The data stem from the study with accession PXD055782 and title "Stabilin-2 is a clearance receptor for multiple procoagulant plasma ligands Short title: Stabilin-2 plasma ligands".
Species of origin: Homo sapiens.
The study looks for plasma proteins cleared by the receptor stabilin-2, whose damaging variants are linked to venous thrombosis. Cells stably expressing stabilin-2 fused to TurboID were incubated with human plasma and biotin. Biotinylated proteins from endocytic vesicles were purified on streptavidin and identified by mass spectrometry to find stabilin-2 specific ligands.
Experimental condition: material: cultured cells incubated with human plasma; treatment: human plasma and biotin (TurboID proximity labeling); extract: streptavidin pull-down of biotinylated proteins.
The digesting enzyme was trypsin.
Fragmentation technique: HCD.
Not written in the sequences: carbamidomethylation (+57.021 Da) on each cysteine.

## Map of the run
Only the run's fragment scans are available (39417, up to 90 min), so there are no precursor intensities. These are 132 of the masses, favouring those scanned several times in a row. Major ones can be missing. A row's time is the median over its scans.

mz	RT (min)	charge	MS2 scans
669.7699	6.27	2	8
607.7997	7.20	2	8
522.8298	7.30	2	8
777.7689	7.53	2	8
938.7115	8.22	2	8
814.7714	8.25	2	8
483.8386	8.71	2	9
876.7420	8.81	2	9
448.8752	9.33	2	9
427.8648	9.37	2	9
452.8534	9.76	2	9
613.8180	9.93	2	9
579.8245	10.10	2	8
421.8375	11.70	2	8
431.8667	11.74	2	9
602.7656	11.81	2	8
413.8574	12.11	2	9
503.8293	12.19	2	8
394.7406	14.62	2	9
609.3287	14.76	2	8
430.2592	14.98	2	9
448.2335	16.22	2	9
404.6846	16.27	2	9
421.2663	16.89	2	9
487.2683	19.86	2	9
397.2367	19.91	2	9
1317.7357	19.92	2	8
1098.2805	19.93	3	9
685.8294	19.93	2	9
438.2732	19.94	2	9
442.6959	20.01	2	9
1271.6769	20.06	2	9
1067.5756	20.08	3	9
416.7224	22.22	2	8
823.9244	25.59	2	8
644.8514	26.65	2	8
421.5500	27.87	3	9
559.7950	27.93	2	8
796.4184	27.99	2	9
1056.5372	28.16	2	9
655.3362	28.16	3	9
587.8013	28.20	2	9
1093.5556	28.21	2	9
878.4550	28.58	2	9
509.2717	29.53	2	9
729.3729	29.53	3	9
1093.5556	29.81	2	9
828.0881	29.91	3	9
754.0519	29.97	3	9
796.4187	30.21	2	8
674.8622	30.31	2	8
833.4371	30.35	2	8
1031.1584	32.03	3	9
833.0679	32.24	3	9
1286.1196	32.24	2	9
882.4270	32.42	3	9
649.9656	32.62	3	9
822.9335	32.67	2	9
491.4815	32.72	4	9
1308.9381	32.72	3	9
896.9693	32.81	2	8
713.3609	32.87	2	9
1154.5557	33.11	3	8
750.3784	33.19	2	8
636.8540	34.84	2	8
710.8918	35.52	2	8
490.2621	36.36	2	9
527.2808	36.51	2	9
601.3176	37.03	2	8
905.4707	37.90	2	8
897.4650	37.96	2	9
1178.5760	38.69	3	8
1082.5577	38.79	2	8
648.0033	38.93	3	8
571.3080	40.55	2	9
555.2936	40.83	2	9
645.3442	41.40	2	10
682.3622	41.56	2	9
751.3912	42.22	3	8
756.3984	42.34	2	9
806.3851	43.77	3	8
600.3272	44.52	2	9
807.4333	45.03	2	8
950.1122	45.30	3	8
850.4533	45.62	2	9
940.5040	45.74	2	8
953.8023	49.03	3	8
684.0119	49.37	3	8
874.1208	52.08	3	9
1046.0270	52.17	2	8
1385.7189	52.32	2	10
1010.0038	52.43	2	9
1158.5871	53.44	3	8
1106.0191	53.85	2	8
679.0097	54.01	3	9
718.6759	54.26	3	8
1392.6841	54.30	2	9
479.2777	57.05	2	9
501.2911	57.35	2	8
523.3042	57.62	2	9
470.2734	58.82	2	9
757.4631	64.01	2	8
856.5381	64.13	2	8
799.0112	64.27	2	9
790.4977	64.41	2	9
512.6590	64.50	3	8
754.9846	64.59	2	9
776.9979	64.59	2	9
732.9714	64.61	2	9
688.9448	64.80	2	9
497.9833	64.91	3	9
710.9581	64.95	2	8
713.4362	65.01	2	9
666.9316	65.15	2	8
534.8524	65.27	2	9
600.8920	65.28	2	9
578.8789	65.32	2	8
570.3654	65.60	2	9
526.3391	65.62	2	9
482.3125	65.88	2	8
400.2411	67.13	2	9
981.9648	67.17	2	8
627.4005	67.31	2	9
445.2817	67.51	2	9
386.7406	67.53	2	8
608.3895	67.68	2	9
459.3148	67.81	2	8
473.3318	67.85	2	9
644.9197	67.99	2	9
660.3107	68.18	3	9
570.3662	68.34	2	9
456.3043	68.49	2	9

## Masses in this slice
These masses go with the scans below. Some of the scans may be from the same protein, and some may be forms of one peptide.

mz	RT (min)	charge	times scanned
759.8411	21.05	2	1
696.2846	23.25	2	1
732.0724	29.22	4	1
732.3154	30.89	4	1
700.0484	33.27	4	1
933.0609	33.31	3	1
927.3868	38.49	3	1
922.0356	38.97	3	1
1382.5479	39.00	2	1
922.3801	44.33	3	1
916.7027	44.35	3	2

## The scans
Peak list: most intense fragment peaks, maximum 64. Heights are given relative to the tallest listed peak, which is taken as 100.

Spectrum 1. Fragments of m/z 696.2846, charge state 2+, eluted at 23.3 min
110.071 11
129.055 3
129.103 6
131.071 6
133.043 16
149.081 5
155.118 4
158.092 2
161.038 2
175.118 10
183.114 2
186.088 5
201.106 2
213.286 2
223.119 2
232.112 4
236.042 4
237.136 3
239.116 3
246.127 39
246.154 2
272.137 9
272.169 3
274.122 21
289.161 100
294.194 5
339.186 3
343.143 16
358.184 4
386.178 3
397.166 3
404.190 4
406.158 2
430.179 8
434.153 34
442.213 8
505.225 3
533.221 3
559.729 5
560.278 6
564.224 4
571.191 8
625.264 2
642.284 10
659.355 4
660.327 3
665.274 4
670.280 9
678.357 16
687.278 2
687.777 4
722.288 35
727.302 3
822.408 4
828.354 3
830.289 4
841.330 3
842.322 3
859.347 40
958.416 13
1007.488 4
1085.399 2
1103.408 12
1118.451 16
Candidate: CLCVHGTCN[+0.9840]NR
Match probability: 0.99
Assigned peaks: 289.161 (y2), 859.347 (y7), 246.127 (a2), 722.288 (y6), 434.153 (b3), 274.122 (b2), 1118.451 (y9), 133.043 (a1), 958.416 (y8), 1103.408 (b9), 110.071 (H immonium), 642.284 (a5), 175.118 (y1), 272.137 (y2-NH3), 670.280 (b5), 430.179 (y7^2), 559.729 (y9^2), 404.190 (y3), 687.777 (precursor-NH3^2), 665.274 (y5), 564.224 (y4), 533.221 (b4), 505.225 (a4), 727.302 (b6), 842.322 (y7-NH3), 397.166 (int. CVH), 386.178 (y3-H2O), 841.330 (y7-H2O), 237.136 (int. VH), 828.354 (b7), 406.158 (a3), 1085.399 (b9-H2O), 687.278 (precursor-H2O^2), 158.092 (y1-NH3)

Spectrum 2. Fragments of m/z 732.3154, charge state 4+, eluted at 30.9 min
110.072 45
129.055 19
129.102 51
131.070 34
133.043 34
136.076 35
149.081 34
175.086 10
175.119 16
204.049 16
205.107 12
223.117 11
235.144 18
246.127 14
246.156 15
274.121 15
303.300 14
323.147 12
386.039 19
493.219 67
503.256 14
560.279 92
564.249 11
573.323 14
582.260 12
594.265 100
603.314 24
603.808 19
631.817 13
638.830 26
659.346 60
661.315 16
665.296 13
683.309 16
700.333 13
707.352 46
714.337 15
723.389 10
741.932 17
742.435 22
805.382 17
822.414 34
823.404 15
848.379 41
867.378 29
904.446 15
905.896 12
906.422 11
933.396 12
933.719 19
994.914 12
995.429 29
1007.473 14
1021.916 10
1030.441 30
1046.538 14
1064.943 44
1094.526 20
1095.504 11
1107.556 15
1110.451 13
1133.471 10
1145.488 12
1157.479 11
Candidate: KCLCVHGTCN[+0.9840]NRIDSDGACLTGTCR
Match probability: 0.95
Assigned peaks: 594.265 (y5), 493.219 (y4), 707.352 (y6), 110.072 (H immonium), 1064.943 (y19^2), 848.379 (y15^2), 133.043 (C(cam) immonium), 1030.441 (b18^2), 995.429 (y9), 867.378 (y7), 175.119 (y1), 661.315 (b5), 994.914 (b17^2), 905.896 (y16^2), 933.396 (y24^3), 1133.471 (y20^2), 1021.916 (b18-NH3^2)

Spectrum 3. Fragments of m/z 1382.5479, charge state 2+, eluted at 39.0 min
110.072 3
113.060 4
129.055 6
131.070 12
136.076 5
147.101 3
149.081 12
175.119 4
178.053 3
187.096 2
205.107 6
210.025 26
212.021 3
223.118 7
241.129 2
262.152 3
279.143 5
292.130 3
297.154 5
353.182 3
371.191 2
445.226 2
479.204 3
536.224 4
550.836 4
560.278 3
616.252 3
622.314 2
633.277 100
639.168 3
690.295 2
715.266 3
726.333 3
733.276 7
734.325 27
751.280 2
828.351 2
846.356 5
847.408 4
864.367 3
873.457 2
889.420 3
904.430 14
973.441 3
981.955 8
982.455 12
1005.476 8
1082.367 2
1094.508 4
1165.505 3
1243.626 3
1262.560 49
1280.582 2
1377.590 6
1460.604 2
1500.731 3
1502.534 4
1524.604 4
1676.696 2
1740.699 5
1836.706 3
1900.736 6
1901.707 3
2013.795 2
Candidate: AGYEGDGTLCSEM[+15.9949]DPCTGLTPGGCSR
Match probability: 0.99
Assigned peaks: 633.277 (y6), 1262.560 (y12), 734.325 (y7), 904.430 (y9), 1005.476 (y10), 733.276 (b8-H2O), 1377.590 (y13), 1900.736 (y17), 846.356 (b9-H2O), 136.076 (Y immonium), 1740.699 (y16), 847.408 (y8), 175.119 (y1), 1524.604 (y14), 1502.534 (b14), 536.224 (y5), 262.152 (y2), 1165.505 (y11), 479.204 (y4), 616.252 (y6-NH3), 864.367 (b9), 292.130 (b3), 1676.696 (y16-CH4SO), 2013.795 (y18), 751.280 (b8)

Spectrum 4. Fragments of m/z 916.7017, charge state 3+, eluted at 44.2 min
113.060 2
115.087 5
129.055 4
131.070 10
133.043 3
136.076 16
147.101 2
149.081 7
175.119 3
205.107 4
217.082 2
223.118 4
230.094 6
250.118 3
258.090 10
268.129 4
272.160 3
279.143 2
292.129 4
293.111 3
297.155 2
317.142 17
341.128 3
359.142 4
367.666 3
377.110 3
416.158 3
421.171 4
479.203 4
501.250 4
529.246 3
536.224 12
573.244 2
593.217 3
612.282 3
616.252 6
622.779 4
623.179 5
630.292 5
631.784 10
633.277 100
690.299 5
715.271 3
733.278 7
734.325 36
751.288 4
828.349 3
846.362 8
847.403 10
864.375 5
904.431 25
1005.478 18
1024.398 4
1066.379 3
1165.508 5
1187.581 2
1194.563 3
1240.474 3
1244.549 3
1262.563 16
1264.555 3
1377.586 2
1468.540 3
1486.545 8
Against scan 3, this peptide measures about 16.00 Da lighter. Shared peaks include scan 3's y6, y7, y8, y9, y10, y11, y12 and y13. Moved by the same mass: that scan's b14 to 1486.545.
Candidate: AGYEGDGTLCSEMDPCTGLTPGGCSR
Match probability: 0.99
Assigned peaks: 633.277 (y6), 734.325 (y7), 904.431 (y9), 1005.478 (y10), 317.142 (y6^2), 136.076 (Y immonium), 1262.563 (y12), 536.224 (y5), 847.403 (y8), 258.090 (int. PC), 631.784 (y12^2), 1486.545 (b14), 846.362 (b9-H2O), 733.278 (b8-H2O), 616.252 (y6-NH3), 230.094 (int. PC-CO), 864.375 (b9), 630.292 (int. PCTGLT), 1165.508 (y11), 751.288 (b8), 292.129 (b3), 622.779 (y12-H2O^2), 479.203 (y4), 421.171 (b4), 1024.398 (b10), 367.666 (y7^2), 133.043 (C(cam) immonium), 416.158 (int. PCTG), 529.246 (int. PCTGL), 593.217 (b6), 1240.474 (b12), 1244.549 (y12-H2O), 272.160 (int. GTL), 293.111 (int. YE), 175.119 (y1), 1468.540 (b14-H2O), 377.110 (int. CSE), 217.082 (int. SE), 1377.586 (y13)

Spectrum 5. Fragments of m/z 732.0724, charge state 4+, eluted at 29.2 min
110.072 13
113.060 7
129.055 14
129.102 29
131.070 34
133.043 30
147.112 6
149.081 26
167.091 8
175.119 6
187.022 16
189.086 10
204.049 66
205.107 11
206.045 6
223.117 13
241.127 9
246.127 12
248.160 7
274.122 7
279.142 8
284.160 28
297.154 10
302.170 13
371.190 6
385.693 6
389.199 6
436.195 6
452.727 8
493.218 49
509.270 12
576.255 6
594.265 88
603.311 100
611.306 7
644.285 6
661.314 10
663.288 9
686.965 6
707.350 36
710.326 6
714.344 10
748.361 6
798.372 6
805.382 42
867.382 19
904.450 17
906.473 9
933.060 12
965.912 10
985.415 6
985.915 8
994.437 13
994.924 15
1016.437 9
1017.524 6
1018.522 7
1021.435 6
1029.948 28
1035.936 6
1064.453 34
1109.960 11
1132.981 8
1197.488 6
Compared with scan 2, this peptide measures about 0.97 Da lighter. Shared peaks include that scan's b5, y1, y4, y5, y6 and y7. Shifted by that mass, divided by the ion's charge: that scan's b17^2 to 994.437, b18^2 to 1029.948, y19^2 to 1064.453, y20^2 to 1132.981, y24^3 to 933.060.
Candidate: KCLCVHGTCNNRIDSDGACLTGTCR
Match probability: 0.99
Assigned peaks: 594.265 (y5), 493.218 (y4), 707.350 (y6), 1064.453 (y19^2), 133.043 (C(cam) immonium), 1029.948 (b18^2), 867.382 (y7), 110.072 (H immonium), 994.437 (b17^2), 933.060 (y24^3), 1109.960 (b19^2), 965.912 (b16^2), 661.314 (b5), 663.288 (b17^3), 985.915 (b17-NH3^2), 1132.981 (y20^2), 1197.488 (y11), 576.255 (y5-H2O), 436.195 (y3), 644.285 (b16^3), 1021.435 (b18-NH3^2), 686.965 (b18^3), 798.372 (b6), 985.415 (y17^2), 175.119 (y1), 1035.936 (y18^2)

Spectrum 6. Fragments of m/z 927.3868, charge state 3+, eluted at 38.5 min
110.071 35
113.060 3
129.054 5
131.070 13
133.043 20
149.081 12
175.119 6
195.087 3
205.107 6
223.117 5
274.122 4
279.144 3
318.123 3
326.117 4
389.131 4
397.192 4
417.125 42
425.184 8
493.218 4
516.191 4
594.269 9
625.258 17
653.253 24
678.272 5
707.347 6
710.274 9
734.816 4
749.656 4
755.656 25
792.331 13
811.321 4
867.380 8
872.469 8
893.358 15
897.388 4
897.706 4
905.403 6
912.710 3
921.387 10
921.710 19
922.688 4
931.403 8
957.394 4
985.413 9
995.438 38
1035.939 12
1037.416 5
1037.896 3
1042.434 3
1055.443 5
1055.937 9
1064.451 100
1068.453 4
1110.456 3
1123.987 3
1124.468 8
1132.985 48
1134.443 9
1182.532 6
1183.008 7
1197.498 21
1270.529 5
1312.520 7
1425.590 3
Candidate: unidentified

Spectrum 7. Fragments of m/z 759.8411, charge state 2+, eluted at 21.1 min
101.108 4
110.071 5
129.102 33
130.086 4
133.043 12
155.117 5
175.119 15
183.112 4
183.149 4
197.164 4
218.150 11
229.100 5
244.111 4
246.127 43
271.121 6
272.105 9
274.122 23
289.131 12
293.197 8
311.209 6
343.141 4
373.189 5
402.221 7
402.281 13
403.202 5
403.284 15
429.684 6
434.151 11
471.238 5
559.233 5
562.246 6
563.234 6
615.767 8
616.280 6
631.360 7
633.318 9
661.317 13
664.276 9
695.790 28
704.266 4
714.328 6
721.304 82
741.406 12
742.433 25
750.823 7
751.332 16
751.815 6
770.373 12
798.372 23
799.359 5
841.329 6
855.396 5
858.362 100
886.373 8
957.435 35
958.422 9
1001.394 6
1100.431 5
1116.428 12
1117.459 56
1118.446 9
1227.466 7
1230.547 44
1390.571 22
Relative to scan 5, this peptide measures about 1406.59 Da lighter. The peaks in common include that scan's b5, b6 and y1. Shifted by that mass, divided by the ion's charge: scan 5's y20^2 to 429.684 (y7^2 here).
Candidate: KCLCVHGTCNNR
Match probability: 0.99
Assigned peaks: 858.362 (y7), 721.304 (y6), 1117.459 (y9), 1230.547 (y10), 246.127 (int. CL-CO), 957.435 (y8), 695.790 (y11^2), 798.372 (b6), 274.122 (int. CL), 1390.571 (y11), 751.332 (precursor-NH3^2), 175.119 (y1), 661.317 (b5), 133.043 (C(cam) immonium), 770.373 (a6), 289.131 (b2), 434.151 (int. CLC), 633.318 (a5), 272.105 (b2-NH3), 664.276 (y5), 615.767 (b10^2), 750.823 (precursor-H2O^2), 402.221 (b3), 271.121 (b2-H2O), 563.234 (y4), 429.684 (y7^2), 841.329 (y7-NH3), 562.246 (b4), 855.396 (b7), 559.233 (y9^2), 373.189 (int. LCV), 1100.431 (y9-NH3), 110.071 (H immonium), 403.202 (y3), 101.108 (a1)

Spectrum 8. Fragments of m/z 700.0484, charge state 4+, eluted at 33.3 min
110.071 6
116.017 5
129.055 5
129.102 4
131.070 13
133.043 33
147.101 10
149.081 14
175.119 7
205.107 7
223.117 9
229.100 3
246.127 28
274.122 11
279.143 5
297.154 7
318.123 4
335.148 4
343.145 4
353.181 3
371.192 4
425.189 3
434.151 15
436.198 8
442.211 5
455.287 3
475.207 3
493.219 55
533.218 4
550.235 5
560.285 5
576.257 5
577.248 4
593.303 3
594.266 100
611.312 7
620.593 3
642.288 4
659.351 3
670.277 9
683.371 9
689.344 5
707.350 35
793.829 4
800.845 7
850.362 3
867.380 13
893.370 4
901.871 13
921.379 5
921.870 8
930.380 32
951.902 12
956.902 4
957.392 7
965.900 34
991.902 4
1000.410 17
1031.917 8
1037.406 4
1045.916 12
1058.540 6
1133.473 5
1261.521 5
Relative to scan 5, this peptide measures about 128.10 Da lighter. The peaks in common include that scan's y1, y3, y4, y5, y6 and y7. Shifted by that mass, divided by the ion's charge: that scan's b5 to 533.218 (b4 here), b6 to 670.277 (b5 here), b16^2 to 901.871 (b15^2 here), b17^2 to 930.380 (b16^2 here), b17^3 to 620.593 (b16^3 here).
Candidate: CLCVHGTCNNRIDSDGACLTGTCR
Match probability: 0.99
Assigned peaks: 594.266 (y5), 493.219 (y4), 707.350 (y6), 965.900 (b17^2), 133.043 (a1), 930.380 (b16^2), 246.127 (a2), 434.151 (b3), 901.871 (b15^2), 867.380 (y7), 1045.916 (b18^2), 274.122 (b2), 670.277 (b5), 436.198 (y3), 921.870 (b16-NH3^2), 175.119 (y1), 957.392 (b17-NH3^2), 800.845 (b13^2), 110.071 (H immonium), 576.257 (y5-H2O), 689.344 (y6-H2O), 956.902 (b17-H2O^2), 1037.406 (b18-NH3^2), 642.288 (a5), 533.218 (b4), 318.123 (y2-NH3), 335.148 (y2), 475.207 (y4-H2O), 850.362 (y7-NH3), 425.189 (y7-H2O^2), 620.593 (b16^3)

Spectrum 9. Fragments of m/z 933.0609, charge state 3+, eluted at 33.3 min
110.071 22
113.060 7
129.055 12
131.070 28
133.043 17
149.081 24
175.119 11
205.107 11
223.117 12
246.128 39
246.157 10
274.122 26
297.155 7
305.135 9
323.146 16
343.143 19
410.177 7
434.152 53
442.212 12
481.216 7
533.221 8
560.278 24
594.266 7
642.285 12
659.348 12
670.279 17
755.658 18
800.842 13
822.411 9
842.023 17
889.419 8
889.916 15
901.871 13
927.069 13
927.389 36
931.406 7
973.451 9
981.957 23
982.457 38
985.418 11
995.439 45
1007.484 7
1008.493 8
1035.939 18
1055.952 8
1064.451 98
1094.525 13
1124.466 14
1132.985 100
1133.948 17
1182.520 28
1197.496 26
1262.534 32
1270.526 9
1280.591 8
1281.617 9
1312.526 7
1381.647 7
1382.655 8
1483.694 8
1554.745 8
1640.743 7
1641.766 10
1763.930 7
Same neutral mass as scan 8, at another charge and at about the same time. The peaks in common include scan 8's b2, b3, b4, b5, b13^2, b15^2, y1 and y5.
Candidate: CLCVHGTCNNRIDSDGACLTGTCR
Match probability: 0.90
Assigned peaks: 1132.985 (y20^2), 1064.451 (y19^2), 434.152 (b3), 995.439 (y9), 246.128 (a2), 927.389 (precursor-NH3^3), 1262.534 (y22^2), 1182.520 (y21^2), 1197.496 (y11), 274.122 (b2), 110.071 (H immonium), 1035.939 (y18^2), 133.043 (a1), 842.023 (y22^3), 670.279 (b5), 1124.466 (y20-NH3^2), 800.842 (b13^2), 901.871 (b15^2), 642.285 (a5), 175.119 (y1), 985.418 (y17^2), 533.221 (b4), 1312.526 (y12), 594.266 (y5)

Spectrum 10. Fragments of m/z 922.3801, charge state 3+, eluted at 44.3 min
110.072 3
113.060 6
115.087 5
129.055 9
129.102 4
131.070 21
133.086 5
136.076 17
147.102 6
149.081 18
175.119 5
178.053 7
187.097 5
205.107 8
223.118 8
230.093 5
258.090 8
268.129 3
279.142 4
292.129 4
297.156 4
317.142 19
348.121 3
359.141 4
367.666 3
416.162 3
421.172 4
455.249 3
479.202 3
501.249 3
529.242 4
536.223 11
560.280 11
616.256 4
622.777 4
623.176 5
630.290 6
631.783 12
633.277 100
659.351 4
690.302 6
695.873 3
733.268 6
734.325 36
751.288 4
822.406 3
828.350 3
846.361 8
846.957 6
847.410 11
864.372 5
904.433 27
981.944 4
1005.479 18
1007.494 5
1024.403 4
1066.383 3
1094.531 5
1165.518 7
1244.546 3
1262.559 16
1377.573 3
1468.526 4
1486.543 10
Candidate: AGYEGDGTLCSEM[+15.9949]DPCTGLTPGGCSR picked at isotope +1
Match probability: 0.90
Assigned peaks: 633.277 (y6), 734.325 (y7), 904.433 (y9), 317.142 (y6^2), 1005.479 (y10), 136.076 (Y immonium), 1262.559 (y12), 631.783 (y12^2), 847.410 (y8), 536.223 (y5), 258.090 (int. PC), 846.361 (b9-H2O), 1165.518 (y11), 630.290 (int. PCTGLT), 864.372 (b9), 175.119 (y1), 751.288 (b8), 359.141 (int. PCT), 616.256 (y6-NH3), 421.172 (b4), 622.777 (y12-H2O^2), 529.242 (int. PCTGL), 1024.403 (b10), 292.129 (b3), 479.202 (y4), 1244.546 (y12-H2O), 416.162 (int. PCTG), 367.666 (y7^2)

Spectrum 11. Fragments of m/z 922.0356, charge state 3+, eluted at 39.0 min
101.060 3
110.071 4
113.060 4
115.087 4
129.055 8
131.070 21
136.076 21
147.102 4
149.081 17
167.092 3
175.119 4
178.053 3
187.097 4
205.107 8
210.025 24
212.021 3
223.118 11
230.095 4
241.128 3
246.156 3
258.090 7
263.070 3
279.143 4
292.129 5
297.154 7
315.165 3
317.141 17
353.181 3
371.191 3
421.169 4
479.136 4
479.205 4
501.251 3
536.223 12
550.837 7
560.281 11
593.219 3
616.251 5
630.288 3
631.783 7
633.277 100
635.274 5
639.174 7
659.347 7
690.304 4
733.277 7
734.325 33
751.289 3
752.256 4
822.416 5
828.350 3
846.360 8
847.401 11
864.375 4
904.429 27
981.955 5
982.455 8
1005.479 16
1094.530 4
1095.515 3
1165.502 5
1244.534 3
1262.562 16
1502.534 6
Same neutral mass as scan 3, in a different charge state and at about the same time. Shared peaks include that scan's y5, y6, y7, y8, y9, y10, y11 and y12.
Candidate: AGYEGDGTLCSEM[+15.9949]DPCTGLTPGGCSR
Match probability: 0.99
Assigned peaks: 633.277 (y6), 734.325 (y7), 904.429 (y9), 136.076 (Y immonium), 317.141 (y6^2), 1005.479 (y10), 1262.562 (y12), 536.223 (y5), 847.401 (y8), 846.360 (b9-H2O), 631.783 (y12^2), 258.090 (int. PC), 733.277 (b8-H2O), 1502.534 (b14), 616.251 (y6-NH3), 1165.502 (y11), 292.129 (b3), 421.169 (b4), 864.375 (b9), 230.095 (int. PC-CO), 175.119 (y1), 479.205 (y4), 630.288 (int. PCTGLT), 751.289 (b8), 593.219 (b6), 1244.534 (y12-H2O), 263.070 (int. M[+15.9949]D)

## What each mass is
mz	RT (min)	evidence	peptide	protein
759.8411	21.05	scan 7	KCLCVHGTCNNR	STAB2
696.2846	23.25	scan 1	CLCVHGTCN[+0.9840]NR	STAB2
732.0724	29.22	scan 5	KCLCVHGTCNNRIDSDGACLTGTCR	STAB2
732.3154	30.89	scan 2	KCLCVHGTCN[+0.9840]NRIDSDGACLTGTCR	STAB2
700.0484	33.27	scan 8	CLCVHGTCNNRIDSDGACLTGTCR	STAB2
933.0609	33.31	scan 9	CLCVHGTCNNRIDSDGACLTGTCR	STAB2
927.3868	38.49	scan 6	no label	-
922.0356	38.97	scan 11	AGYEGDGTLCSEM[+15.9949]DPCTGLTPGGCSR	STAB2
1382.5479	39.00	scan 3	AGYEGDGTLCSEM[+15.9949]DPCTGLTPGGCSR	STAB2
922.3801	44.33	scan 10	AGYEGDGTLCSEM[+15.9949]DPCTGLTPGGCSR picked at isotope +1	STAB2
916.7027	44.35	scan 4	AGYEGDGTLCSEMDPCTGLTPGGCSR	STAB2

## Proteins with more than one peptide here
- Scans 1, 2, 3, 4, 5, 7, 8, 9, 10 and 11: 5 peptides of Stabilin-2 (STAB2, Q8WWQ8). These scans cover residues 791-815 and 856-881 of its 2551 residues.